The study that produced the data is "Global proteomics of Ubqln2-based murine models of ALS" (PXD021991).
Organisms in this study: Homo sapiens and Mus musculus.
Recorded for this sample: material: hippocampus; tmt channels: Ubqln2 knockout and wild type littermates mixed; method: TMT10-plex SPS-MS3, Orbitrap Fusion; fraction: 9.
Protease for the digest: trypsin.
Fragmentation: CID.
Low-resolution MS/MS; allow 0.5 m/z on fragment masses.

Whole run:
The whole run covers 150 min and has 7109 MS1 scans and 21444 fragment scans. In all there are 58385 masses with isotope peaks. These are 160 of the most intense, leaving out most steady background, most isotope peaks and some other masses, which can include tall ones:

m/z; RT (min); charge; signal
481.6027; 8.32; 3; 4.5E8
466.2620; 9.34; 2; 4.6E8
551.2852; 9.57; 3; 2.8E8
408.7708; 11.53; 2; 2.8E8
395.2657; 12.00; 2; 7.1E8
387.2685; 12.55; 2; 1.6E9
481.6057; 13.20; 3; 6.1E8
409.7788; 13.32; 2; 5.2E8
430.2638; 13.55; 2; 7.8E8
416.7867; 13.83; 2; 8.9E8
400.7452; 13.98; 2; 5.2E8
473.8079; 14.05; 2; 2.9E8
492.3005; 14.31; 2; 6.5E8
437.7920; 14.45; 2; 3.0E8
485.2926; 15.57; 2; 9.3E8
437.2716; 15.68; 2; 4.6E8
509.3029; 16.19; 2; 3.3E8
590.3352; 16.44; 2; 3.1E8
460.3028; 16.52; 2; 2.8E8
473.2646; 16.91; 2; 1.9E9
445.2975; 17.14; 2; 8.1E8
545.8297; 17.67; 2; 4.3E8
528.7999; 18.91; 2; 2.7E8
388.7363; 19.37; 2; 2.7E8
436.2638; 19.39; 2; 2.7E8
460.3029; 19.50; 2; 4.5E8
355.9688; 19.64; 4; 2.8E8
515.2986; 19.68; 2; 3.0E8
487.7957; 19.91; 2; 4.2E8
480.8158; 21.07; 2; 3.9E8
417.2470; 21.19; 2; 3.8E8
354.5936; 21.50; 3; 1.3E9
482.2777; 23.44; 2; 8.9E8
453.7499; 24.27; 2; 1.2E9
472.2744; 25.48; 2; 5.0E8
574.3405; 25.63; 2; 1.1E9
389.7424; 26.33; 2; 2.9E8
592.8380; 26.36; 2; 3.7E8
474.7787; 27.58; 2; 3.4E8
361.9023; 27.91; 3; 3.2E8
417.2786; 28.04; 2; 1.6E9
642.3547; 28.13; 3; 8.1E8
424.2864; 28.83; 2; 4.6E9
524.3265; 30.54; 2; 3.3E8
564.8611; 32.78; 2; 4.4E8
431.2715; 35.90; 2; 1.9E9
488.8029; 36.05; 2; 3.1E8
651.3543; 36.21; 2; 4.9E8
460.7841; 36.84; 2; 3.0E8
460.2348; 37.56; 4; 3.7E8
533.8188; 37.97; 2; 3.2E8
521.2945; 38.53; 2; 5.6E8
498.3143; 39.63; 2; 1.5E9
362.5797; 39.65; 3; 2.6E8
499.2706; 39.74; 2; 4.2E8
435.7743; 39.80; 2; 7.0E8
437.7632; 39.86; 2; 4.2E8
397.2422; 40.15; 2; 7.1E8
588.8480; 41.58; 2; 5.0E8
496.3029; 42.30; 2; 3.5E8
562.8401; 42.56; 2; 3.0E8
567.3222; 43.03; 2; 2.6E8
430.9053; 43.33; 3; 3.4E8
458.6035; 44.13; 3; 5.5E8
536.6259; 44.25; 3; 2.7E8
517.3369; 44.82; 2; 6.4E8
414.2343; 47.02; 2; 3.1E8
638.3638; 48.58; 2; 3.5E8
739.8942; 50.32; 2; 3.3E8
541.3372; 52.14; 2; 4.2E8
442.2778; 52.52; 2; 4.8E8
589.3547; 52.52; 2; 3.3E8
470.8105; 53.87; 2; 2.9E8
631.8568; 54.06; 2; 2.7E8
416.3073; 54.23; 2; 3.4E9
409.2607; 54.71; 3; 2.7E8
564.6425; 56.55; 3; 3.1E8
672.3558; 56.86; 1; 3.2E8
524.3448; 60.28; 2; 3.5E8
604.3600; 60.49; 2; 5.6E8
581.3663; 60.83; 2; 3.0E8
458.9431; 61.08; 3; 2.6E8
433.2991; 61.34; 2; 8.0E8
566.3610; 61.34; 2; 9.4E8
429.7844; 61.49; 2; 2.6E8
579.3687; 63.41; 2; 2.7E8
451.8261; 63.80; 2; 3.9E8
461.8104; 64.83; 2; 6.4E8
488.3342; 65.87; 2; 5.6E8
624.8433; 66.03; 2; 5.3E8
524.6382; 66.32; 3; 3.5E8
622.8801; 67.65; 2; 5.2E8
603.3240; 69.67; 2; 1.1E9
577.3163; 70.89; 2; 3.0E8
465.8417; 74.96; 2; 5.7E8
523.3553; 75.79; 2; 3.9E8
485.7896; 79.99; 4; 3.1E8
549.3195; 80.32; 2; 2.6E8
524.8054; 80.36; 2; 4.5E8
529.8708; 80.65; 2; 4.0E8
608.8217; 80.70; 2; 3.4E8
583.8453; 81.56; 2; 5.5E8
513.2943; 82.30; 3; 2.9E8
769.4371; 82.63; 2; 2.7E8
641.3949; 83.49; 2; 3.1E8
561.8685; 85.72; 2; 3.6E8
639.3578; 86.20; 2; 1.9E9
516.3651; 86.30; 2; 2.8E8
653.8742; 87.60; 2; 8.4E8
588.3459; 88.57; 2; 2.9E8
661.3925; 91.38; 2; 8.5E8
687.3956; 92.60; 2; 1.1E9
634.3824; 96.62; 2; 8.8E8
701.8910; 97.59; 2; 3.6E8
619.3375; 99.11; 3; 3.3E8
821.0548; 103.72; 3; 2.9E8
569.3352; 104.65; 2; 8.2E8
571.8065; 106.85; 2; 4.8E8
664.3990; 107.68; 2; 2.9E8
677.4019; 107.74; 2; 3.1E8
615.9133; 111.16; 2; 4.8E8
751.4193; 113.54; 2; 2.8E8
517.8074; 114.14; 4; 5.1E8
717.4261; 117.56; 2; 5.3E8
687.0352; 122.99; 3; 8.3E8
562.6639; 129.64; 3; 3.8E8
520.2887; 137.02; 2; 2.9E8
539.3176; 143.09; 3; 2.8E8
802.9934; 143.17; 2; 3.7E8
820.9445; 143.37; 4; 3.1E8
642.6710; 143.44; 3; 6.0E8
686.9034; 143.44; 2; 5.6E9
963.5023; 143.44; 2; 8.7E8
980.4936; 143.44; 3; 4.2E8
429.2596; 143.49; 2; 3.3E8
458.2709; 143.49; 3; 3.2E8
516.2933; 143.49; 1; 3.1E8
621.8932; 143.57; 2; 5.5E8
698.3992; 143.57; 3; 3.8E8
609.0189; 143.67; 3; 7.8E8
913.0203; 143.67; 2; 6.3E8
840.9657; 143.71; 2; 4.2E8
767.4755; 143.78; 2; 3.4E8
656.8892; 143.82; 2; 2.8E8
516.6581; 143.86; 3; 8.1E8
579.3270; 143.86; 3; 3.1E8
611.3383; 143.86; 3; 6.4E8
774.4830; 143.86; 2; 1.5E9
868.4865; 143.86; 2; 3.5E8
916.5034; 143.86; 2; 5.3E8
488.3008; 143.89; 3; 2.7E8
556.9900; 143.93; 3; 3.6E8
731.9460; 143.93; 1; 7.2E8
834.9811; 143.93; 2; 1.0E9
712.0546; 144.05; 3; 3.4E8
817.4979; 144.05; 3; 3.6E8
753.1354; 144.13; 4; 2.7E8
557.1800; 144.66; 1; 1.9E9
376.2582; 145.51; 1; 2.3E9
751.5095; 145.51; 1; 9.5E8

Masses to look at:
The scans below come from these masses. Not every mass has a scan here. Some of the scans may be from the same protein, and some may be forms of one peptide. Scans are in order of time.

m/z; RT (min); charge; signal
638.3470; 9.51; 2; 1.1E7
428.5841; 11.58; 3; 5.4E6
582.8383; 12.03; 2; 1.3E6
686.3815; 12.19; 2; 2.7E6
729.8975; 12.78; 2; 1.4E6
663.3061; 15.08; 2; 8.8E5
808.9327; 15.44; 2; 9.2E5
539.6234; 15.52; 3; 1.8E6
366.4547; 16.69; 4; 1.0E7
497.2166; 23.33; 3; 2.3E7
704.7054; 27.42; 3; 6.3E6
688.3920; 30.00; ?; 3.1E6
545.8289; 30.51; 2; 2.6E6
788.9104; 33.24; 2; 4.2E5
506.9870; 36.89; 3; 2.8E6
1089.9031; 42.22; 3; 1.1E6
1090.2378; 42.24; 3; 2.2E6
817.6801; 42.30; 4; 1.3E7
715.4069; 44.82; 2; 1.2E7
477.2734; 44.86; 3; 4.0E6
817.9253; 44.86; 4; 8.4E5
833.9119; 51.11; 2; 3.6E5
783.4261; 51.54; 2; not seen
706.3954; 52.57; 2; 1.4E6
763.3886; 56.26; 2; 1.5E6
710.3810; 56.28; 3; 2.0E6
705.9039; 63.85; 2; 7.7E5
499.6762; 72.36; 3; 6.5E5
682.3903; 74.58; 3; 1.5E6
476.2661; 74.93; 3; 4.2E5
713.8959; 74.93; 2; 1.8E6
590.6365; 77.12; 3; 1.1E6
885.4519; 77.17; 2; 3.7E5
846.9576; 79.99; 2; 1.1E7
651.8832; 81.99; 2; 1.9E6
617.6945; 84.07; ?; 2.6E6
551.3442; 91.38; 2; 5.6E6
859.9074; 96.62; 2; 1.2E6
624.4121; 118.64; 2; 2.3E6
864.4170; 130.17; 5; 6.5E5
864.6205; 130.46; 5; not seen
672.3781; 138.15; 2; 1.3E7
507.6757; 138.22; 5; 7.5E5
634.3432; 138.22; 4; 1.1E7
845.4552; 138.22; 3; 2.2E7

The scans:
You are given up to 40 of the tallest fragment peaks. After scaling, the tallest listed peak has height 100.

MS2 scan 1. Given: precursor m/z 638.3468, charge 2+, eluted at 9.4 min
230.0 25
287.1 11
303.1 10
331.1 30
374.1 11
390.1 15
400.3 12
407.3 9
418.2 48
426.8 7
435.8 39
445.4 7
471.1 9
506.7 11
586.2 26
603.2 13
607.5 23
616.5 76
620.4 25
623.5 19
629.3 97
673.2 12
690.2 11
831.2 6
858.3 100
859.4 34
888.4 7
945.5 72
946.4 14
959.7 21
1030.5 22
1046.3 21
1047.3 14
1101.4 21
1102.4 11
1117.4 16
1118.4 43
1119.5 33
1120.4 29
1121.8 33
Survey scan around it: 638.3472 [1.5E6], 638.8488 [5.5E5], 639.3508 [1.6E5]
Best candidate: [TMT6plex]-TSPASGTGAAAR
ID confidence: secure
Competing matches: n/a
Source protein: Protein shisa-7 (Shisa7, Q8C3Q5)
Identified fragments:
858.3: y10
629.3: prec-H2O 2+
945.5: y11
418.2: b2
859.4: y10 isotope
331.1: b1
586.2: b4
1030.5: b10
1101.4: b11
390.1: a2
946.4: y11 isotope
603.2: y7
400.3: b2-H2O
673.2: b5
690.2: y8
1102.4: b11 isotope
303.1: a1
888.4: b8
445.4: y5
831.2: b7

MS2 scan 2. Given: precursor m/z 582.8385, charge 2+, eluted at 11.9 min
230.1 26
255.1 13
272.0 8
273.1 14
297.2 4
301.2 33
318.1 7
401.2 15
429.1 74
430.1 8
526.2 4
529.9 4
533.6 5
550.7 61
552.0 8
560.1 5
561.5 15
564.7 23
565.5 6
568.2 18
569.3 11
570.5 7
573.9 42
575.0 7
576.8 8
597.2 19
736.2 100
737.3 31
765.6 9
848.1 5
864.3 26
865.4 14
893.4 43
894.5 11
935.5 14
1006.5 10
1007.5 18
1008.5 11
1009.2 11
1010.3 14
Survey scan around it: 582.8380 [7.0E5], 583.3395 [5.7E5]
Best candidate: [TMT6plex]-AQPAPAQPR
ID confidence: secure
Competing matches: n/a
Source protein: Egl nine homolog 1 (Egln1, Q91YE3)
Identified fragments:
736.2: y7
429.1: b2
893.4: b7
573.9: prec-H2O 2+
301.2: b1
737.3: y7 isotope
864.3: y8
597.2: b4
568.2: y5
401.2: a2
273.1: a1
865.4: y8 isotope
255.1: y2-NH3
894.5: b7 isotope
272.0: y2
430.1: b2 isotope
526.2: b3

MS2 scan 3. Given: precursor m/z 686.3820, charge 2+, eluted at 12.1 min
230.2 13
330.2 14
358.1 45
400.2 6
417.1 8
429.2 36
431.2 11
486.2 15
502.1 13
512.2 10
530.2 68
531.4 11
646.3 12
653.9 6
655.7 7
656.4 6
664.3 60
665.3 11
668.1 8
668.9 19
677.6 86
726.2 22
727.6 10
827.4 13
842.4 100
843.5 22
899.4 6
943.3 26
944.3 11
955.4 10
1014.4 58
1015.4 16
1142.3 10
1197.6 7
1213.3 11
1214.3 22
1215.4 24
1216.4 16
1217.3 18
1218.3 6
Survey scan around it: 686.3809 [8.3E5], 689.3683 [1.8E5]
Best candidate: [TMT6plex]-QATPVTQGQGR
ID confidence: secure
Competing matches: n/a
Source protein: Synapsin-1 (Syn1, O88935)
Identified fragments:
842.4: y8
677.6: prec-H2O 2+
530.2: b3
1014.4: y10
358.1: b1
429.2: b2
943.3: y9
726.2: b5
843.5: y8 isotope
1015.4: y10 isotope
330.2: a1
502.1: a3
827.4: b6
646.3: y6
944.3: y9 isotope
955.4: b7
512.2: b3-H2O
417.1: y4
1197.6: b10
400.2: y4-NH3

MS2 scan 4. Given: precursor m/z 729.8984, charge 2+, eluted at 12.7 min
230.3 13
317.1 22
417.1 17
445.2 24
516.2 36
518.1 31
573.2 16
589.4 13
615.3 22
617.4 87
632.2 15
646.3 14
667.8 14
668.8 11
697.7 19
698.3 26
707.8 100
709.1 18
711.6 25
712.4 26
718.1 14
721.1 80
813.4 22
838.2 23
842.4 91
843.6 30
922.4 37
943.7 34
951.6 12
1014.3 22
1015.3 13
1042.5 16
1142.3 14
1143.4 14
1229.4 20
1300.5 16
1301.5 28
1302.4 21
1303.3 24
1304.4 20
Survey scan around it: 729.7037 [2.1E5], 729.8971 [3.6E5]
Compared with scan 3, the neutral mass is about 87.03 Da heavier. Recurring here: that scan's y4, y6, y8, y9 and y10. Shifted by that mass: scan 3's b1 to 445.2 (b2 here), b2 to 516.2 (b3 here), b3 to 617.4 (b4 here), b5 to 813.4 (b6 here), b7 to 1042.5 (b8 here).
Best candidate: [TMT6plex]-SQATPVTQGQGR
ID confidence: secure
Competing matches: n/a
Source protein: Synapsin-1 (Syn1, O88935)
Identified fragments:
842.4: y8
617.4: b4
721.1: prec-H2O 2+
516.2: b3
943.7: y9
843.6: y8 isotope
445.2: b2
317.1: b1
813.4: b6
1014.3: y10
417.1: y4
1042.5: b8
646.3: y6
1015.3: y10 isotope

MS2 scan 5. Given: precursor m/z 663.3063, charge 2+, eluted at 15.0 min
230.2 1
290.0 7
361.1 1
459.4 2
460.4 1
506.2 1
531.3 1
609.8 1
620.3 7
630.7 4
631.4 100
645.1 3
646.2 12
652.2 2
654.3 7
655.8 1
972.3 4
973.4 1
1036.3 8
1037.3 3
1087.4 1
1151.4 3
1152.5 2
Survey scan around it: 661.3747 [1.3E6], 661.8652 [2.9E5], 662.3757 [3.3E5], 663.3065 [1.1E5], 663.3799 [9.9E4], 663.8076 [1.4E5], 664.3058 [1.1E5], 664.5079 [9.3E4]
Best candidate: [TMT6plex]-MAM[Oxidation]SPASDDR
ID confidence: favoured
Competing matches: [TMT6plex]-M[Oxidation]AMSPASDDR [outside chance]
Source protein: Glypican-1 (Gpc1, Q9QZF2)
Identified fragments, taking the likeliest candidate:
1036.3: b8
290.0: y2
654.3: prec-H2O 2+
1151.4: b9
1037.3: b8 isotope
1152.5: b9 isotope
361.1: b1

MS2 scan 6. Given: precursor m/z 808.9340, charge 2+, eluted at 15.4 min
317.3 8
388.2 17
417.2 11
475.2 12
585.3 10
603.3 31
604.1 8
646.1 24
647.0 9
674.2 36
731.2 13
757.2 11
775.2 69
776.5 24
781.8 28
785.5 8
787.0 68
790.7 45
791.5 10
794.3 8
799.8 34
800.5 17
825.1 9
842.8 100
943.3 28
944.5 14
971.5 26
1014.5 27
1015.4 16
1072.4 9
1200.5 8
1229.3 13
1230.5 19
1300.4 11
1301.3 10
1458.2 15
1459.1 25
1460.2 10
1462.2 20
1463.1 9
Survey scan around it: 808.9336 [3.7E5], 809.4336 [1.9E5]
Against scan 4, the neutral mass is about 158.07 Da heavier. Shared peaks include scan 4's b1, y4, y6, y8, y9 and y10. Moved by the same mass: that scan's b2 to 603.3 (b4 here), b3 to 674.2 (b5 here), b4 to 775.2 (b6 here), b6 to 971.5 (b8 here), b8 to 1200.5 (b10 here).
Best candidate: [TMT6plex]-SASQATPVTQGQGR
ID confidence: secure
Competing matches: n/a
Source protein: Synapsin-1 (Syn1, O88935)
Identified fragments:
842.8: y8
775.2: b6
674.2: b5
799.8: prec-H2O 2+
603.3: b4
943.3: y9
1014.5: y10
971.5: b8
646.1: y6
388.2: b2
1015.4: y10 isotope
1229.3: y12
475.2: b3
757.2: b6-H2O
417.2: y4
1300.4: y13
1301.3: y13 isotope
585.3: b4-H2O
1072.4: b9
647.0: y6 isotope
1200.5: b10
604.1: b4 isotope
317.3: b1

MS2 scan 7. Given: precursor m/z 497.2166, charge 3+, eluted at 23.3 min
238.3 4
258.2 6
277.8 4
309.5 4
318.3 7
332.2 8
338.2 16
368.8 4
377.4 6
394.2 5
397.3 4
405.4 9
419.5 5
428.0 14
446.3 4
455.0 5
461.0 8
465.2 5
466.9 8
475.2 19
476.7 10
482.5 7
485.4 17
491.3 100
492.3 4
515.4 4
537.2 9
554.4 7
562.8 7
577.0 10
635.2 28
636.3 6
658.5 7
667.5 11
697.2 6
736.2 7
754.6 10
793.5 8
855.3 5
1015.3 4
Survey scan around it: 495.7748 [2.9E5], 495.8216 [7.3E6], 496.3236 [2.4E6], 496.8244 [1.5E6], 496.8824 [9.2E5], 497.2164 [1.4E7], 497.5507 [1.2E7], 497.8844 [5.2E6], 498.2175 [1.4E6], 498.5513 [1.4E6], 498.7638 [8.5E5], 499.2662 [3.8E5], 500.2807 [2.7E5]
Best candidate: [TMT6plex]-FC[Carbamidomethyl]C[Carbamidomethyl]GTC[Carbamidomethyl]HYR
ID confidence: secure
Competing matches: n/a
Source protein: Protein shisa-7 (Shisa7, Q8C3Q5)
Identified fragments:
491.3: prec-H2O 3+
635.2: y4
475.2: y3
338.2: y2
428.0: b5 2+
577.0: b7 2+
537.2: b2
658.5: b8 2+
636.3: y4 isotope
697.2: b3
855.3: b5
238.3: y3 2+
1015.3: b6
397.3: y6 2+

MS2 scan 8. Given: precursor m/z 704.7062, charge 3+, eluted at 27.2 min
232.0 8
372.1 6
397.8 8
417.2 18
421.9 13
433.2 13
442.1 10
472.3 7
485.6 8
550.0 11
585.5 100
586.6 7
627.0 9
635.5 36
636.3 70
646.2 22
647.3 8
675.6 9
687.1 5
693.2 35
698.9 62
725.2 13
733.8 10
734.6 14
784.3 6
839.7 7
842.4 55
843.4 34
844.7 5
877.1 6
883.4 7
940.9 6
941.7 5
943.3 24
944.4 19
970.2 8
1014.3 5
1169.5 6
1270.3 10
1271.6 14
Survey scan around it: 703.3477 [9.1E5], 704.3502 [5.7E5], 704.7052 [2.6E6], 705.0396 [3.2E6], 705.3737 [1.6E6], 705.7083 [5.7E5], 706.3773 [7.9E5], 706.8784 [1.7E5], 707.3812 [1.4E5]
Relative to scan 6, this peptide measures about 495.24 Da heavier. Shared peaks include scan 6's y4, y6, y8, y9 and y10. Shifted by that mass: that scan's b2 to 883.4 (b7 here), b3 to 970.2 (b8 here), b5 to 1169.5 (b10 here), b6 to 1270.3 (b11 here).
Best candidate: [TMT6plex]-AAPQQSASQATPVTQGQGR
ID confidence: secure
Competing matches: n/a
Source protein: Synapsin-1 (Syn1, O88935)
Identified fragments:
585.5: b10 2+
636.3: b11 2+
698.9: prec-H2O 3+
842.4: y8
843.4: y8 isotope
943.3: y9
646.2: y6
417.2: y4
421.9: y8 2+
725.2: b5
550.0: b9 2+
733.8: b13 2+
1270.3: b11
442.1: b7 2+
627.0: b11-H2O 2+
232.0: y2
647.3: y6 isotope
970.2: b8
485.6: b8 2+
883.4: b7
472.3: y9 2+
372.1: b2
877.1: b16 2+
940.9: b17 2+
1169.5: b10
1014.3: y10

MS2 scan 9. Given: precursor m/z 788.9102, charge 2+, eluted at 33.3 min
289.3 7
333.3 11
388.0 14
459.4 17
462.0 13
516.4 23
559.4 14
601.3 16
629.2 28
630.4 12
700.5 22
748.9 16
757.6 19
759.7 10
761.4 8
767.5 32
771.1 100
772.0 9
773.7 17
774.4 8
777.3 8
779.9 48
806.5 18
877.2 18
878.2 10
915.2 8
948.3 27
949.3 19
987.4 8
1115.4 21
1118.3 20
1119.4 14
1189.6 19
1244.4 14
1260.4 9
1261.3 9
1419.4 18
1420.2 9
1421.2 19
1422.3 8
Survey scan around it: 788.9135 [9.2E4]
Best candidate: [TMT6plex]-SAAGLAAGSAEETGR
ID confidence: secure
Competing matches: n/a
Source protein: LanC-like protein 2 (Lancl2, Q9JJK2)
Identified fragments:
771.1: b7
779.9: prec-H2O 2+
629.2: b5
948.3: y10
700.5: b6
1115.4: b11
1118.3: y12
1189.6: y13
949.3: y10 isotope
877.2: y9
748.9: y7
601.3: a5
388.0: b2
1119.4: y12 isotope
1244.4: b12
462.0: y4
630.4: b5 isotope
878.2: y9 isotope
772.0: b7 isotope
1260.4: y14
915.2: b9
289.3: a1

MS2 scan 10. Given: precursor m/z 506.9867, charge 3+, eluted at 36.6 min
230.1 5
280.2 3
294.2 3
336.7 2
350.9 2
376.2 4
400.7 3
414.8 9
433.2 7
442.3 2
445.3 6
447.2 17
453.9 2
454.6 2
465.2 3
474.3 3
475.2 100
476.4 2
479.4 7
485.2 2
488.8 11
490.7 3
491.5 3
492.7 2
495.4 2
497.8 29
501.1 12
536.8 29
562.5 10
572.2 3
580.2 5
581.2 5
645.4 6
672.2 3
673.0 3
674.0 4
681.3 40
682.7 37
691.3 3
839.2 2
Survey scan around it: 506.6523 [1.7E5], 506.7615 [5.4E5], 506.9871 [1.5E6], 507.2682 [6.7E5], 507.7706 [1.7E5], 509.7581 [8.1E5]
Best candidate: [TMT6plex]-K[TMT6plex]LQEDAK[TMT6plex]
ID confidence: secure
Competing matches: n/a
Source protein: Formin-like protein 2 (Fmnl2, A2APV2)
Identified fragments:
536.8: b5 2+
447.2: y2
501.1: prec-H2O 3+
562.5: y3
414.8: b3 2+
479.4: b4 2+
376.2: y1
691.3: y4
572.2: b6 2+
294.2: b1 2+

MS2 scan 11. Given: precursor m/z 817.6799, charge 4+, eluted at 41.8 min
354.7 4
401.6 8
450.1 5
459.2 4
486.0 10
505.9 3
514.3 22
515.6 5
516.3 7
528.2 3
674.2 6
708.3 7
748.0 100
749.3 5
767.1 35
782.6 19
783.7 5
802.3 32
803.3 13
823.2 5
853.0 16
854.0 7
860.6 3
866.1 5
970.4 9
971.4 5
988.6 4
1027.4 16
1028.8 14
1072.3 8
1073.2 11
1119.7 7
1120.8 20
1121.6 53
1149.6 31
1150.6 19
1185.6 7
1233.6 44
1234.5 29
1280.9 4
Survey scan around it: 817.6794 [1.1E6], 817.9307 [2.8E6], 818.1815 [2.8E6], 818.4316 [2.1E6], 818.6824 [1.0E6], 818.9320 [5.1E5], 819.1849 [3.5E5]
Best candidate: [TMT6plex]-QTSQQPAGPPAQQRPPPQGGPPQPGPGPQR
ID confidence: probable
Competing matches: n/a
Source protein: Synapsin-1 (Syn1, O88935)
Identified fragments:
748.0: y22 3+
1233.6: y25 2+
767.1: y23 3+
802.3: b5
1149.6: y23 2+
514.3: b8 2+
1120.8: y22 2+
782.6: y16 2+
1027.4: b8
853.0: b14 2+
803.3: b5 isotope
970.4: b7
401.6: b5 2+
1072.3: y21 2+
708.3: y7
1119.7: b20 2+
674.2: b4
515.6: y10 2+
971.4: b7 isotope
354.7: y7 2+
1280.9: b23 2+
459.2: b2
988.6: y19 2+
528.2: b3-H2O
860.6: y17 2+

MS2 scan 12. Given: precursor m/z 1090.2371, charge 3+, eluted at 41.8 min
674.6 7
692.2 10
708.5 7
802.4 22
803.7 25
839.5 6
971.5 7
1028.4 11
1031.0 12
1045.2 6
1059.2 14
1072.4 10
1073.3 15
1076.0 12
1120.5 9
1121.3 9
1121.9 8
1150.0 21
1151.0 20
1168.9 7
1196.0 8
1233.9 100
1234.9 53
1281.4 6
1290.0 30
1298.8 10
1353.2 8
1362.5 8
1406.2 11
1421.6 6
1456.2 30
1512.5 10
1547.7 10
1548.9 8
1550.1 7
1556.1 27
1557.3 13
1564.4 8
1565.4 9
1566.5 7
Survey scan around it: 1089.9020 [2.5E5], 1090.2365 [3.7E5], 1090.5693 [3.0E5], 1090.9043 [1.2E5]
Best candidate: [TMT6plex]-QTSQQPAGPPAQQRPPPQGGPPQPGPGPQR selected as M+1
ID confidence: uncertain
Competing matches: [TMT6plex]-QTSQQ[Deamidated]PAGPPAQQRPPPQGGPPQPGPGPQR [outside chance]; [TMT6plex]-QTSQ[Deamidated]QPAGPPAQQRPPPQGGPPQPGPGPQR [outside chance]
Source protein: Synapsin-1 (Syn1, O88935), if the peptide is right
Identified fragments, taking the likeliest candidate:
1233.9: y25 2+
802.4: b5
1150.0: y23 2+
1406.2: b26 2+
1547.7: b29 2+
1072.4: y21 2+
1121.3: y22 2+
708.5: y7

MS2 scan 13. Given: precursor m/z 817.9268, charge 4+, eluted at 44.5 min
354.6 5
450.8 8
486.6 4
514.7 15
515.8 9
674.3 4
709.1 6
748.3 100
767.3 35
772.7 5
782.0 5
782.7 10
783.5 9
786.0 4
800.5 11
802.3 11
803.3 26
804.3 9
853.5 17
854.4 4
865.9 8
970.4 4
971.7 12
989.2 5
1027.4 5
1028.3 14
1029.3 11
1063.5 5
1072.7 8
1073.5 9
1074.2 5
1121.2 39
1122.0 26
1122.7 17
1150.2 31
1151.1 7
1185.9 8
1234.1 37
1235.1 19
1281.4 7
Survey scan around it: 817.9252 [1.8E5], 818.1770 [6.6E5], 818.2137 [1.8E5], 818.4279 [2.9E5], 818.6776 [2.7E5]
Best candidate: [TMT6plex]-QTSQQ[Deamidated]PAGPPAQQRPPPQGGPPQPGPGPQR
ID confidence: uncertain
Competing matches: [TMT6plex]-Q[Deamidated]TSQQPAGPPAQQRPPPQGGPPQPGPGPQR [outside chance]; [TMT6plex]-QTSQ[Deamidated]QPAGPPAQQRPPPQGGPPQPGPGPQR [outside chance]; [TMT6plex]-QTSQQPAGPPAQ[Deamidated]QRPPPQGGPPQPGPGPQR [outside chance]
Source protein: Synapsin-1 (Syn1, O88935), if the peptide is right
Identified fragments, taking the likeliest candidate:
1121.2: y22 2+
1234.1: y25 2+
803.3: b5
853.5: b14 2+
514.7: b8 2+
1028.3: b8
1029.3: b8 isotope
782.7: y16 2+
804.3: b5 isotope
1072.7: y21 2+
865.9: y26 3+
1281.4: b23 2+
354.6: y7 2+
674.3: b4

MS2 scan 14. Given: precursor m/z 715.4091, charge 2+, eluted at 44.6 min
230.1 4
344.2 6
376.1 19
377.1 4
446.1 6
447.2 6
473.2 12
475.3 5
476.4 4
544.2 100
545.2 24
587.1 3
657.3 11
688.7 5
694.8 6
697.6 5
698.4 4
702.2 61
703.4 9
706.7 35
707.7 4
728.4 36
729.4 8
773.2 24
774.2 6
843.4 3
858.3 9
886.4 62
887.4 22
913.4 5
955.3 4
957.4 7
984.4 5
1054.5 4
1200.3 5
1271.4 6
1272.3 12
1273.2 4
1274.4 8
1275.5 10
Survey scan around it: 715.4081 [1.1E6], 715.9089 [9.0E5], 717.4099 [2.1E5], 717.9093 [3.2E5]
Best candidate: [TMT6plex]-NENDAIPAK[TMT6plex]
ID confidence: secure
Competing matches: n/a
Source protein: Afadin (Afdn, Q9QZQ1)
Identified fragments:
544.2: y3
886.4: b6
702.2: b4
728.4: y5
706.7: prec-H2O 2+
773.2: b5
545.2: y3 isotope
887.4: b6 isotope
376.1: y1
473.2: b2
657.3: y4
703.4: b4 isotope
858.3: a6
729.4: y5 isotope
957.4: y7
344.2: b1
447.2: y2
774.2: b5 isotope
1054.5: b8
377.1: y1 isotope
587.1: b3
843.4: y6

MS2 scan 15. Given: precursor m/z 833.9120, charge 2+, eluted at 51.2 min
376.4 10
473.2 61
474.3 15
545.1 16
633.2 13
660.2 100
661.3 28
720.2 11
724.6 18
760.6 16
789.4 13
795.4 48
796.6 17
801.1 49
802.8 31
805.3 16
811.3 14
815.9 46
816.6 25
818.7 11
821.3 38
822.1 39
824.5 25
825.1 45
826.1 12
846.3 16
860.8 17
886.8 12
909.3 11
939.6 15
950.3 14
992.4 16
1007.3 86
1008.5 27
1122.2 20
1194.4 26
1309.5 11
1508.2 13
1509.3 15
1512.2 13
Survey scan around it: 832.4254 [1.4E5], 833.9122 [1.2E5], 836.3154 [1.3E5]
Best candidate: [TMT6plex]-EWDGETSC[Carbamidomethyl]PK[TMT6plex]
ID confidence: secure
Competing matches: n/a
Source protein: Cell death regulator Aven (Aven, Q9D9K3)
Identified fragments:
660.2: b3
1007.3: y7
473.2: y2
825.1: prec-H2O 2+
821.3: y5
661.3: b3 isotope
1194.4: b8
846.3: b5
545.1: b2
474.3: y2 isotope
950.3: y6
633.2: y3
720.2: y4

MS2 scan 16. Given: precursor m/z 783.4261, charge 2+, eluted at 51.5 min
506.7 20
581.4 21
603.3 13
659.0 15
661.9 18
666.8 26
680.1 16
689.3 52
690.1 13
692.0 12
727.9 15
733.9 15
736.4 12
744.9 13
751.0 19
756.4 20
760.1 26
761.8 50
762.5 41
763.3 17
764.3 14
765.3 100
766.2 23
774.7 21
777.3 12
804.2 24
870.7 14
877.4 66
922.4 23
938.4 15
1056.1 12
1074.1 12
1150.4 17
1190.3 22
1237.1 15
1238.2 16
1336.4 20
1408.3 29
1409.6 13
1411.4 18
Best candidate: [TMT6plex]-VSGSSDDLAEK[TMT6plex]
ID confidence: probable
Competing matches: n/a
Source protein: DNA excision repair protein ERCC-5 (Ercc5, P35689)
Identified fragments:
877.4: b7
689.3: y4
762.5: b6
804.2: y5
1190.3: b10
1150.4: y9
763.3: b6 isotope

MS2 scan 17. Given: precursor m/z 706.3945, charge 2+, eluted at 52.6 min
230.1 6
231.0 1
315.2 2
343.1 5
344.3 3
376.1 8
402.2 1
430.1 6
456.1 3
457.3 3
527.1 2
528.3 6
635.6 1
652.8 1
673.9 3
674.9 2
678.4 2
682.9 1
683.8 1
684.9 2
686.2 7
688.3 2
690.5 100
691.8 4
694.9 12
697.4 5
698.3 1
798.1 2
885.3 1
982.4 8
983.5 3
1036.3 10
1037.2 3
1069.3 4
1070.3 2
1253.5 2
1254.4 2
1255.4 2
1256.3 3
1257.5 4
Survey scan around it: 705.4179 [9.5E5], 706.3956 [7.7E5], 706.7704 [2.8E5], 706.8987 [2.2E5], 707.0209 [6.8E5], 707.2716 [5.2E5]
Best candidate: [TMT6plex]-LSPSYGSDK[TMT6plex]
ID confidence: secure
Competing matches: n/a
Source protein: Microtubule-associated serine/threonine-protein kinase 4 (Mast4, Q811L6)
Identified fragments:
1036.3: b8
376.1: y1
982.4: y7
430.1: b2
343.1: b1
697.4: prec-H2O 2+
1069.3: y8
1037.2: b8 isotope
983.5: y7 isotope
1070.3: y8 isotope

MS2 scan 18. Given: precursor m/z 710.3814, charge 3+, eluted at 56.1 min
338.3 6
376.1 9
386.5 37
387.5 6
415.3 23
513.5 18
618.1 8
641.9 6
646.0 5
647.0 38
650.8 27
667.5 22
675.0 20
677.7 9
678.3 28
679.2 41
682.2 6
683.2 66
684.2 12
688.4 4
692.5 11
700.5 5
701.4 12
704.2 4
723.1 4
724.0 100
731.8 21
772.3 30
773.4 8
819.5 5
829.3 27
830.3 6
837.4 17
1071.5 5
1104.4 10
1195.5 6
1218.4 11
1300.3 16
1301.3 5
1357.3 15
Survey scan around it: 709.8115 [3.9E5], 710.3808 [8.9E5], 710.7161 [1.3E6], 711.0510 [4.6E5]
Best candidate: [TMT6plex]-GPP[Oxidation]GEPGPP[Oxidation]GPVGPP[Oxidation]GEK[TMT6plex]
ID confidence: outside chance
Competing matches: [TMT6plex]-GPPGEP[Oxidation]GPP[Oxidation]GPVGPP[Oxidation]GEK[TMT6plex] [outside chance]
Source protein: Complement C1q-like protein 3 (C1ql3, Q9ESN4), if the peptide is right
Identified fragments, taking the likeliest candidate:
724.0: y13 2+
683.2: b5
679.2: b13 2+
647.0: y11 2+
386.5: y5 2+
772.3: y5
650.8: b12 2+
829.3: y6
415.3: y6 2+
513.5: y8 2+
837.4: b7
684.2: b5 isotope
1104.4: b10
376.1: y1
773.4: y5 isotope
1195.5: y10
641.9: b12-H2O 2+
830.3: y6 isotope
338.3: y4 2+
704.2: prec-H2O 3+

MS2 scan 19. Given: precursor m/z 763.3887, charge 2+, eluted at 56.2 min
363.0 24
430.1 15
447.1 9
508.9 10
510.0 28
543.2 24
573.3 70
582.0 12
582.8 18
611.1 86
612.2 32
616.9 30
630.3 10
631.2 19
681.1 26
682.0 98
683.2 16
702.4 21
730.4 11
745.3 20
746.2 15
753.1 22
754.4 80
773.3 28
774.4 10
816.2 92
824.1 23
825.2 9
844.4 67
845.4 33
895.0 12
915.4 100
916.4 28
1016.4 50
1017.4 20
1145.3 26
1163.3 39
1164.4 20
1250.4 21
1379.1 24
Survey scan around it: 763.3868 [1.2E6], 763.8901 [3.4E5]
Best candidate: [TMT6plex]-QTTAAAAATFSEQ
ID confidence: secure
Competing matches: n/a
Source protein: Synapsin-1 (Syn1, O88935)
Identified fragments:
915.4: b8
682.0: y6
611.1: y5
754.4: prec-H2O 2+
844.4: b7
1016.4: b9
1163.3: b10
845.4: b7 isotope
612.2: y5 isotope
510.0: y4
916.4: b8 isotope
773.3: b6
1145.3: b10-H2O
543.2: b3-NH3
363.0: y3
824.1: y8
753.1: y7
702.4: b5
1250.4: b11
1164.4: b10 isotope
1017.4: b9 isotope
631.2: b4
895.0: y9
774.4: b6 isotope
825.2: y8 isotope

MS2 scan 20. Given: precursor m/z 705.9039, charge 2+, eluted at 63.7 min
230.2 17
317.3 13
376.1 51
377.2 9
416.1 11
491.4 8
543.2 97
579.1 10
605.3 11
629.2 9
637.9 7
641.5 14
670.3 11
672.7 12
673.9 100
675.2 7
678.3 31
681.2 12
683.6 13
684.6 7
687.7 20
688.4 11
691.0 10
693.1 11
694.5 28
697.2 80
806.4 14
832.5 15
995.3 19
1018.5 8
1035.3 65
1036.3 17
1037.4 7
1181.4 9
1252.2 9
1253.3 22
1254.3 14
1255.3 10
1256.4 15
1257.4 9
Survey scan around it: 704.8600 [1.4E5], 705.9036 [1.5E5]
Best candidate: [TMT6plex]-SVYNLNDK[TMT6plex]
ID confidence: secure
Competing matches: n/a
Source protein: DNA ligase 3 (Lig3, P97386)
Identified fragments:
1035.3: b7
376.1: y1
995.3: y6
1036.3: b7 isotope
832.5: y5
806.4: b5
416.1: b2
605.3: y3
693.1: b4
579.1: b3
377.2: y1 isotope
1018.5: b7-NH3
491.4: y2
675.2: b4-H2O

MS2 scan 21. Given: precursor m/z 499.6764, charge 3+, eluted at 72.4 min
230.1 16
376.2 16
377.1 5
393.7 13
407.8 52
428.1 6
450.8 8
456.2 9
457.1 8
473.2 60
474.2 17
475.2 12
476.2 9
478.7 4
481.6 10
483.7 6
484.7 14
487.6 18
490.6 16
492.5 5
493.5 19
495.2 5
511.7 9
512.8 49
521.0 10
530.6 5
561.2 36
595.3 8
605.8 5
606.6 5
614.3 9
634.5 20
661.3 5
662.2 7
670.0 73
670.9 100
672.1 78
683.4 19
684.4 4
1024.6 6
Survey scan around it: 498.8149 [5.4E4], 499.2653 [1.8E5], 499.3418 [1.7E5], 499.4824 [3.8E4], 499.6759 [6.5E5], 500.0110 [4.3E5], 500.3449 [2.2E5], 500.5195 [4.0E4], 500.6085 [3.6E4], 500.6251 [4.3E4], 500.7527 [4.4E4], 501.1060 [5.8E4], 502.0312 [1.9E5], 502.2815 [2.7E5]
Best candidate: [TMT6plex]-GGIK[TMT6plex]PIPK[TMT6plex]
ID confidence: secure
Competing matches: n/a
Source protein: DNA ligase 3 (Lig3, P97386)
Identified fragments:
473.2: y2
407.8: b4 2+
512.8: b6 2+
561.2: b7 2+
683.4: y4
474.2: y2 isotope
376.2: y1
521.0: y5 2+
456.2: b5 2+ or y2-NH3
1024.6: b6
605.8: y7 2+
377.1: y1 isotope
684.4: y4 isotope

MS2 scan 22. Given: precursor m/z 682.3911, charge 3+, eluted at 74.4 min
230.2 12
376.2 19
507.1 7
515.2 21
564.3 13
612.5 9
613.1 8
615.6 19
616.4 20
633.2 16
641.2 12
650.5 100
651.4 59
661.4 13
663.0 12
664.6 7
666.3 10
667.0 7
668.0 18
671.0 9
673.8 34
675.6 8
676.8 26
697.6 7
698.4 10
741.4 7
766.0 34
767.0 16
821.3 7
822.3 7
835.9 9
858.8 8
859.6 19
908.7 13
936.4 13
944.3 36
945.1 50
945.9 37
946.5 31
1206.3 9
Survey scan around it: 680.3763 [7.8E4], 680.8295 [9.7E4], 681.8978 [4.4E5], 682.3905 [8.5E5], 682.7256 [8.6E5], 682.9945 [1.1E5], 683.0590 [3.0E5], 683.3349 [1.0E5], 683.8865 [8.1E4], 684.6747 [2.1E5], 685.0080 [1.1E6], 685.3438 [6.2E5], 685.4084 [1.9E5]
Best candidate: [TMT6plex]-VADRPVTQQGLSGMK[TMT6plex]
ID confidence: secure
Competing matches: n/a
Source protein: Intraflagellar transport protein 74 homolog (Ift74, Q8BKE9)
Identified fragments:
766.0: y12 2+
515.2: b3
376.2: y1
564.3: y3
641.2: b10 2+
698.4: b11 2+
835.9: b14 2+
613.1: b9 2+
858.8: y14 2+
741.4: b12 2+
821.3: y6
507.1: y2

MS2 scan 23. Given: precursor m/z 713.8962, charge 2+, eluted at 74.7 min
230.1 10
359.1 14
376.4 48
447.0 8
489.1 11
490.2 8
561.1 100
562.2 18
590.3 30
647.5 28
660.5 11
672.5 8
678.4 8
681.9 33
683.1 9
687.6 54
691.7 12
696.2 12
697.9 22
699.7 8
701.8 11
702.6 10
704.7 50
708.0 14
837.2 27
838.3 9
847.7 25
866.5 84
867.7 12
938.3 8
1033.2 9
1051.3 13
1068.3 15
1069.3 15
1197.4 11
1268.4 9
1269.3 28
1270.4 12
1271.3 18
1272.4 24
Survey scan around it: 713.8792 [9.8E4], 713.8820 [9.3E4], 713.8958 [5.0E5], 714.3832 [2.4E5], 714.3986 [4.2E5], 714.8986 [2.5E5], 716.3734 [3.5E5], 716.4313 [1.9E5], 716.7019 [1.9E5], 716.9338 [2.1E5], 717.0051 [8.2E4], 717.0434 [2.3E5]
Best candidate: [TMT6plex]-ESDFETIK[TMT6plex]
ID confidence: secure
Competing matches: n/a
Source protein: Microtubule-associated serine/threonine-protein kinase 4 (Mast4, Q811L6) (or a close relative)
Identified fragments:
561.1: b3
866.5: y5
704.7: prec-H2O 2+
376.4: y1
590.3: y3
837.2: b5
562.2: b3 isotope
1068.3: y7
708.0: b4
359.1: b1
1051.3: b7
489.1: y2
1033.2: b7-H2O
838.3: b5 isotope
938.3: b6

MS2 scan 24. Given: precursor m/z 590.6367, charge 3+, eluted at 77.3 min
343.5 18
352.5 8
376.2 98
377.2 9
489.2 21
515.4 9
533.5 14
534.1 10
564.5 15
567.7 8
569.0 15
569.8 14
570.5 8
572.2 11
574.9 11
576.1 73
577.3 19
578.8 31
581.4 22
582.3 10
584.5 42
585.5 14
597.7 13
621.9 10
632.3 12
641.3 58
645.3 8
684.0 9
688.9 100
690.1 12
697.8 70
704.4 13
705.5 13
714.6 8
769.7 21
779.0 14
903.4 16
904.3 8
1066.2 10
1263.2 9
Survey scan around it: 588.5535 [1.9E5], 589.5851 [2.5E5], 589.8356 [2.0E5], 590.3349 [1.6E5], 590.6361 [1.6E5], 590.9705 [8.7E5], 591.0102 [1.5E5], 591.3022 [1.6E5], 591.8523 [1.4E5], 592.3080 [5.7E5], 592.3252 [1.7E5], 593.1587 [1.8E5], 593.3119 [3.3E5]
Best candidate: NVEGQDM[Oxidation]LYQSLK[TMT6plex]
ID confidence: secure
Competing matches: n/a
Source protein: AP-1 complex subunit beta-1 (Ap1b1, O35643) (or a close relative)
Identified fragments:
688.9: b12-H2O 2+
376.2: y1
576.1: y3
697.8: b12 2+
641.3: b11 2+
584.5: prec-H2O 3+
489.2: y2
903.4: b8
564.5: y7 2+
779.0: y11 2+
704.4: y4
597.7: b10 2+
632.3: b11-H2O 2+
621.9: y8 2+
534.1: b9 2+
1066.2: b9
377.2: y1 isotope
352.5: y4 2+
904.3: b8 isotope
714.6: y10 2+

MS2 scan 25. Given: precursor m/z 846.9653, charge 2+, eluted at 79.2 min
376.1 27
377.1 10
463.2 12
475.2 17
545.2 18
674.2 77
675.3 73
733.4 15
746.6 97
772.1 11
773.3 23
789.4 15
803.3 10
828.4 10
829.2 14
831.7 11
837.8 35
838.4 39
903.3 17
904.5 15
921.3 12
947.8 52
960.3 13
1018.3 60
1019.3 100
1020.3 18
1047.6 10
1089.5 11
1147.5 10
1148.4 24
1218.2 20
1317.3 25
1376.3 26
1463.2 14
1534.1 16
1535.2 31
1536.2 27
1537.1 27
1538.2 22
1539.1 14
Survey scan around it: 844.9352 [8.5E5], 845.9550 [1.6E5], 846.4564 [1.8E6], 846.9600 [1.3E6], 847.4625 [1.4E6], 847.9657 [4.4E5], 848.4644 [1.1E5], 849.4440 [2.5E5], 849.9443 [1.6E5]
Best candidate: [TMT6plex]-SPMTSLTPGESK[TMT6plex]
ID confidence: secure
Competing matches: n/a
Source protein: Synaptotagmin-11 (Syt11, Q9R0N3)
Identified fragments:
837.8: prec-H2O 2+
376.1: y1
1317.3: b11
1148.4: y9
545.2: b3
733.4: b5
960.3: y7
463.2: y2
1047.6: y8
828.4: b6-H2O

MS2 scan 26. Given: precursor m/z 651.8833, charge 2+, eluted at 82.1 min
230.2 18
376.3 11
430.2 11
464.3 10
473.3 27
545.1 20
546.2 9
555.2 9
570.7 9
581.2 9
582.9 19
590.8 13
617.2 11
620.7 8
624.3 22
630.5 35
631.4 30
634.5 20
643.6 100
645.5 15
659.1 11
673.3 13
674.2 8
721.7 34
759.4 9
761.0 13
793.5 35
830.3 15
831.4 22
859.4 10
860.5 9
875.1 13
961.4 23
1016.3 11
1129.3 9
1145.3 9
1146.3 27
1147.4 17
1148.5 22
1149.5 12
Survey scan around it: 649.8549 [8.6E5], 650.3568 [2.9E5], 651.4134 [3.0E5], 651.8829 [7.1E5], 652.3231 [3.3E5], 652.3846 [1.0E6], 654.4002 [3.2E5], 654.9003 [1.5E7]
Best candidate: [TMT6plex]-LTSLGEGQLR
ID confidence: uncertain
Competing matches: n/a
Source protein: Leucine-rich repeat and fibronectin type-III domain-containing protein 3 (Lrfn3, Q8BLY3), if the peptide is right
Identified fragments:
643.6: prec-NH3 2+
473.3: y4
830.3: b6
659.1: y6
430.2: y8 2+
859.4: y8

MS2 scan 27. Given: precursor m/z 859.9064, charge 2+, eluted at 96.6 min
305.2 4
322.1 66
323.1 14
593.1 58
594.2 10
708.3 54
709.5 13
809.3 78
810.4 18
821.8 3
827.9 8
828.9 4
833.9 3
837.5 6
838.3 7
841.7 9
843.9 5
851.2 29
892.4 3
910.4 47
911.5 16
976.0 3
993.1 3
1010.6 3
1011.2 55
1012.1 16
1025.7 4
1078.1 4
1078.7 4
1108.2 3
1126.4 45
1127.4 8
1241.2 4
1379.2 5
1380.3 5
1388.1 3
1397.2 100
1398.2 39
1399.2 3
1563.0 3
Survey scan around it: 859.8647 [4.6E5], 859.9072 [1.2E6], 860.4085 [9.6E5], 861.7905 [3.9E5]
Best candidate: [TMT6plex]-TFDTN[Deamidated]SDGTIDFR
ID confidence: secure
Competing matches: n/a
Source protein: Hippocalcin-like protein 1 (Hpcal1, P62748) (or a close relative)
Identified fragments:
809.3: b5
322.1: y2
593.1: b3
1011.2: b7
708.3: y6
910.4: y8
1126.4: y10
810.4: b5 isotope
1012.1: b7 isotope
911.5: y8 isotope
709.5: y6 isotope
594.2: b3 isotope
1127.4: y10 isotope
305.2: y2-NH3
892.4: y8-H2O

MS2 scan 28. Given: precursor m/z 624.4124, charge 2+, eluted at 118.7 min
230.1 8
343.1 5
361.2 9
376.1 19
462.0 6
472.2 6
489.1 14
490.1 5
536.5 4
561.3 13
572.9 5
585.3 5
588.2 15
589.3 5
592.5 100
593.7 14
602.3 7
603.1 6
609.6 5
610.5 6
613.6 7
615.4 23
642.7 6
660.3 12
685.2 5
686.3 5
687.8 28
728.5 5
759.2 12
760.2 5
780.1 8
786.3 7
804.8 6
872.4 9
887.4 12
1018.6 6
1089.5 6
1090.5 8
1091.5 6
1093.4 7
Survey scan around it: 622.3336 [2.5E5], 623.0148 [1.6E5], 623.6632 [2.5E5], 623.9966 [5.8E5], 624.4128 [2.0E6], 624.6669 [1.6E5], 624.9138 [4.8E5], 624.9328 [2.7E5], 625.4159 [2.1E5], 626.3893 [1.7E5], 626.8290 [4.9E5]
Best candidate: [TMT6plex]-MTVVVLK[TMT6plex]
ID confidence: secure
Competing matches: n/a
Source protein: Synaptotagmin-11 (Syt11, Q9R0N3)
Identified fragments:
615.4: prec-H2O 2+
376.1: y1
588.2: y3
489.1: y2
561.3: b3
660.3: b4
759.2: b5
887.4: y6
361.2: b1
872.4: b6
786.3: y5
472.2: y2-NH3
462.0: b2
589.3: y3 isotope
490.1: y2 isotope
760.2: b5 isotope

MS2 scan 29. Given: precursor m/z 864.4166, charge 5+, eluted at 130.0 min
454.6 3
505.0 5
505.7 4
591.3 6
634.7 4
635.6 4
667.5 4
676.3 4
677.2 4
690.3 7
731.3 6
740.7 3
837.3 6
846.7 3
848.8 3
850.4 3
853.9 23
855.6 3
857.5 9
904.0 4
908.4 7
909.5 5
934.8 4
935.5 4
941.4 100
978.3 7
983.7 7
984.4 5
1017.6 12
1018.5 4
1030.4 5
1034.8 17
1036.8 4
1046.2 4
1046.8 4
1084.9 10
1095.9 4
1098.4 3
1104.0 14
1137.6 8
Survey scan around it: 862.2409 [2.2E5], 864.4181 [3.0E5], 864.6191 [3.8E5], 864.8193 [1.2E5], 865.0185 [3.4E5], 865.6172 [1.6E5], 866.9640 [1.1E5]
Best candidate: [TMT6plex]-MSLEFATGDSTQPN[Deamidated]GGLSHTGTPK[TMT6plex]PPGVQMDQPC[Carbamidomethyl]C[Carbamidomethyl]R
ID confidence: uncertain
Competing matches: [TMT6plex]-MSLEFATGDSTQPNGGLSHTGTPK[TMT6plex]PPGVQMDQPC[Carbamidomethyl]C[Carbamidomethyl]R selected as M+1 [outside chance]
Source protein: Endophilin-A1 (Sh3gl2, Q62420), if the peptide is right
Identified fragments, taking the likeliest candidate:
941.4: y24 3+
1104.0: y29 3+
1017.6: y26 3+ or b26-H2O 3+
1084.9: y28 3+
1137.6: y30 3+
908.4: b6
690.3: b4
837.3: b5
909.5: b6 isotope

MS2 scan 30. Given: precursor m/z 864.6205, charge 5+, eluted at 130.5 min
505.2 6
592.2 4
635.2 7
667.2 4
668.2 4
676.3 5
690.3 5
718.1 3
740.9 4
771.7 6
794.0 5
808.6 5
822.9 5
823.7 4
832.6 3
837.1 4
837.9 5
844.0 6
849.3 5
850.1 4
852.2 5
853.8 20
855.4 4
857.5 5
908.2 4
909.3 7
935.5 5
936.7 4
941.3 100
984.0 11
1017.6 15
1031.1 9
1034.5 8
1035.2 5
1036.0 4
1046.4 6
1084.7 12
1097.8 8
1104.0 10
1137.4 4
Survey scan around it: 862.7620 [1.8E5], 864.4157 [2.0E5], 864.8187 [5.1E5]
Best candidate: [TMT6plex]-MSLEFATGDSTQPNGGLSHTGTPK[TMT6plex]PPGVQMDQPC[Carbamidomethyl]C[Carbamidomethyl]R selected as M+2
ID confidence: favoured
Competing matches: [TMT6plex]-MSLEFATGDSTQPN[Deamidated]GGLSHTGTPK[TMT6plex]PPGVQMDQPC[Carbamidomethyl]C[Carbamidomethyl]R selected as M+1 [outside chance]
Source protein: Endophilin-A1 (Sh3gl2, Q62420)
Identified fragments, taking the likeliest candidate:
1084.7: y28 3+
1104.0: y29 3+
690.3: b4
592.2: y4

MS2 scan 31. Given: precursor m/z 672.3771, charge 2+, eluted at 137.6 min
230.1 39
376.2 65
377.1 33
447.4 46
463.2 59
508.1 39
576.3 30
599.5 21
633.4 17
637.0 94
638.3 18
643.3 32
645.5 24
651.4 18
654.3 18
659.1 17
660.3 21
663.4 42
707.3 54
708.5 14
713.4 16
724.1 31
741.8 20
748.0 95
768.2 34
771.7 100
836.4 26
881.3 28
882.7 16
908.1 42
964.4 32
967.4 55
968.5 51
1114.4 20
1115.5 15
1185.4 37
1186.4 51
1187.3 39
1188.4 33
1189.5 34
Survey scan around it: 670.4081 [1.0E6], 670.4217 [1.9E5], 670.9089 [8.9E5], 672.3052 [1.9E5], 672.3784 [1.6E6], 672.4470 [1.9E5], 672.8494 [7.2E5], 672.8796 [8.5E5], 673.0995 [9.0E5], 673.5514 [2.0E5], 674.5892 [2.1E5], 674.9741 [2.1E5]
Best candidate: [TMT6plex]-FMEMLSK[TMT6plex]
ID confidence: secure
Competing matches: n/a
Source protein: AP-1 complex subunit beta-1 (Ap1b1, O35643)
Identified fragments:
376.2: y1
463.2: y2
967.4: y6
707.3: y4
663.4: prec-H2O 2+
508.1: b2
768.2: b4
576.3: y3
881.3: b5
836.4: y5

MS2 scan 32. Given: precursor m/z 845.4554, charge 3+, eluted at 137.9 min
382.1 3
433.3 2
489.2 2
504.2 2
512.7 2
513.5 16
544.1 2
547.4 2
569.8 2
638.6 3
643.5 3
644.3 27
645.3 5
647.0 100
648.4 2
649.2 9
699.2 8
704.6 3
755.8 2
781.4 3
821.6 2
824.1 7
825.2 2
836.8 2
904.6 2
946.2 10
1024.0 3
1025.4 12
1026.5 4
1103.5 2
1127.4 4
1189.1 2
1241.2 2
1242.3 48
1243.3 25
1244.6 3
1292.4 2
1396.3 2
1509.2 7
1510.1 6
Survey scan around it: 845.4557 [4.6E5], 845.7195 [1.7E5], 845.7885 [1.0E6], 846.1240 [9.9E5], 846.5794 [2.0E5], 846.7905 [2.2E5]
Best candidate: [TMT6plex]-VC[Carbamidomethyl]PLPTTEDPGLPFHPNGK[TMT6plex]
ID confidence: secure
Competing matches: n/a
Source protein: LanC-like protein 2 (Lancl2, Q9JJK2)
Identified fragments:
647.0: y10 2+
1242.3: b9
644.3: y4
1243.3: b9 isotope
513.5: y7 2+
1025.4: y7
946.2: b15 2+
699.2: b4
645.3: y4 isotope
1026.5: y7 isotope
1127.4: b8
781.4: y5
704.6: y11 2+
547.4: y3
489.2: b2
433.3: y2

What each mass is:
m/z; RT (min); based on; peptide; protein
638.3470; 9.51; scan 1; [TMT6plex]-TSPASGTGAAAR; Shisa7
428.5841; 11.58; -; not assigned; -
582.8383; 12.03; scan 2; [TMT6plex]-AQPAPAQPR; Egln1
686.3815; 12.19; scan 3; [TMT6plex]-QATPVTQGQGR; Syn1
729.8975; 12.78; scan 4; [TMT6plex]-SQATPVTQGQGR; Syn1
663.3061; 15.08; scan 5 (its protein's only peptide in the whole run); [TMT6plex]-MAM[Oxidation]SPASDDR (site uncertain); Gpc1 (rests on one peptide)
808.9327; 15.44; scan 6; [TMT6plex]-SASQATPVTQGQGR; Syn1
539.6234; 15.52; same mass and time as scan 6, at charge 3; [TMT6plex]-SASQATPVTQGQGR; Syn1
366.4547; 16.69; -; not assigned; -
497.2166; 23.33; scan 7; [TMT6plex]-FC[Carbamidomethyl]C[Carbamidomethyl]GTC[Carbamidomethyl]HYR; Shisa7
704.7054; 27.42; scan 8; [TMT6plex]-AAPQQSASQATPVTQGQGR; Syn1
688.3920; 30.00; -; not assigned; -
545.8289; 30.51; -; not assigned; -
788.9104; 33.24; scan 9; [TMT6plex]-SAAGLAAGSAEETGR; Lancl2
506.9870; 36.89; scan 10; [TMT6plex]-K[TMT6plex]LQEDAK[TMT6plex]; Fmnl2
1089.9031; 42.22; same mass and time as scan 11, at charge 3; [TMT6plex]-QTSQQPAGPPAQQRPPPQGGPPQPGPGPQR; Syn1
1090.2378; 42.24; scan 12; [TMT6plex]-QTSQQPAGPPAQQRPPPQGGPPQPGPGPQR selected as M+1 (uncertain); Syn1, if the peptide is right
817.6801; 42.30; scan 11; [TMT6plex]-QTSQQPAGPPAQQRPPPQGGPPQPGPGPQR; Syn1
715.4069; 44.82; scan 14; [TMT6plex]-NENDAIPAK[TMT6plex]; Afdn
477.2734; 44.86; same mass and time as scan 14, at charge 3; [TMT6plex]-NENDAIPAK[TMT6plex]; Afdn
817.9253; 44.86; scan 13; [TMT6plex]-QTSQQ[Deamidated]PAGPPAQQRPPPQGGPPQPGPGPQR (only a guess); Syn1, if the peptide is right
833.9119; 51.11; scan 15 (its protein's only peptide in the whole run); [TMT6plex]-EWDGETSC[Carbamidomethyl]PK[TMT6plex]; Aven (rests on one peptide)
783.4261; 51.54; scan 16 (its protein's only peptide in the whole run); [TMT6plex]-VSGSSDDLAEK[TMT6plex]; Ercc5 (rests on one peptide)
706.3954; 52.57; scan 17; [TMT6plex]-LSPSYGSDK[TMT6plex]; Mast4
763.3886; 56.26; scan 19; [TMT6plex]-QTTAAAAATFSEQ; Syn1
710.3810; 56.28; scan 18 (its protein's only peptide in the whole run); [TMT6plex]-GPP[Oxidation]GEPGPP[Oxidation]GPVGPP[Oxidation]GEK[TMT6plex] (only a guess); C1ql3, if the peptide is right (rests on one peptide)
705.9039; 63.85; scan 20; [TMT6plex]-SVYNLNDK[TMT6plex]; Lig3
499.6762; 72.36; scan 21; [TMT6plex]-GGIK[TMT6plex]PIPK[TMT6plex]; Lig3
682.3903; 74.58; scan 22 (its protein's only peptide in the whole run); [TMT6plex]-VADRPVTQQGLSGMK[TMT6plex]; Ift74 (rests on one peptide)
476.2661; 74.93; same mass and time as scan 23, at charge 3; [TMT6plex]-ESDFETIK[TMT6plex]; Mast4 (or a close relative)
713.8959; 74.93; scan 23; [TMT6plex]-ESDFETIK[TMT6plex]; Mast4 (or a close relative)
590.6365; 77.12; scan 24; NVEGQDM[Oxidation]LYQSLK[TMT6plex]; Ap1b1 (or a close relative)
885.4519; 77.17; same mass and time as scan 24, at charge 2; NVEGQDM[Oxidation]LYQSLK[TMT6plex]; Ap1b1 (or a close relative)
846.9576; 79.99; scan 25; [TMT6plex]-SPMTSLTPGESK[TMT6plex]; Syt11
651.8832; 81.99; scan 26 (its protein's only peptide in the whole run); [TMT6plex]-LTSLGEGQLR (uncertain); Lrfn3, if the peptide is right (rests on one peptide)
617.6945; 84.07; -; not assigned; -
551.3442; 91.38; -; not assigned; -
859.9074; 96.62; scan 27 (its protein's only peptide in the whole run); [TMT6plex]-TFDTN[Deamidated]SDGTIDFR; Hpcal1 (or a close relative) (rests on one peptide)
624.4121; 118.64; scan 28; [TMT6plex]-MTVVVLK[TMT6plex]; Syt11
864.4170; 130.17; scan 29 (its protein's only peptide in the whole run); [TMT6plex]-MSLEFATGDSTQPN[Deamidated]GGLSHTGTPK[TMT6plex]PPGVQMDQPC[Carbamidomethyl]C[Carbamidomethyl]R (only a guess); Sh3gl2, if the peptide is right (rests on one peptide)
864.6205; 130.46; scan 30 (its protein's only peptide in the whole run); [TMT6plex]-MSLEFATGDSTQPNGGLSHTGTPK[TMT6plex]PPGVQMDQPC[Carbamidomethyl]C[Carbamidomethyl]R selected as M+2 (uncertain); Sh3gl2 (rests on one peptide)
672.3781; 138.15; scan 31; [TMT6plex]-FMEMLSK[TMT6plex]; Ap1b1
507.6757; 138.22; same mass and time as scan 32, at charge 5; [TMT6plex]-VC[Carbamidomethyl]PLPTTEDPGLPFHPNGK[TMT6plex]; Lancl2
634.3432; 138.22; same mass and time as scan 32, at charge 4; [TMT6plex]-VC[Carbamidomethyl]PLPTTEDPGLPFHPNGK[TMT6plex]; Lancl2
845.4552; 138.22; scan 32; [TMT6plex]-VC[Carbamidomethyl]PLPTTEDPGLPFHPNGK[TMT6plex]; Lancl2

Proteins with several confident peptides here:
- Scans 1 and 7: 2 peptides of Protein shisa-7 (Shisa7, Q8C3Q5). These scans cover residues 66-77 and 108-116 of its 558 residues.
- Scans 3, 4, 6, 8, 11 and 19: 6 peptides of Synapsin-1 (Syn1, O88935). These scans cover residues 86-98, 447-476 and 513-531 of its 706 residues. Scans 12 and 13 may belong here too.
- Scans 9 and 32: 2 peptides of LanC-like protein 2 (Lancl2, Q9JJK2). These scans cover residues 35-68 of its 450 residues.
- Scans 17 and 23: 2 peptides of Microtubule-associated serine/threonine-protein kinase 4 (Mast4, Q811L6). These scans cover residues 565-572 and 1448-1456 of its 2618 residues. 1 of the peptides could also come from a close relative.
- Scans 20 and 21: 2 peptides of DNA ligase 3 (Lig3, P97386). These scans cover residues 322-329 and 897-904 of its 1015 residues.
- Scans 24 and 31: 2 peptides of AP-1 complex subunit beta-1 (Ap1b1, O35643). These scans cover residues 266-272 and 886-898 of its 943 residues. 1 of the peptides could also come from a close relative.
- Scans 25 and 28: 2 peptides of Synaptotagmin-11 (Syt11, Q9R0N3). These scans cover residues 133-144 and 307-313 of its 430 residues.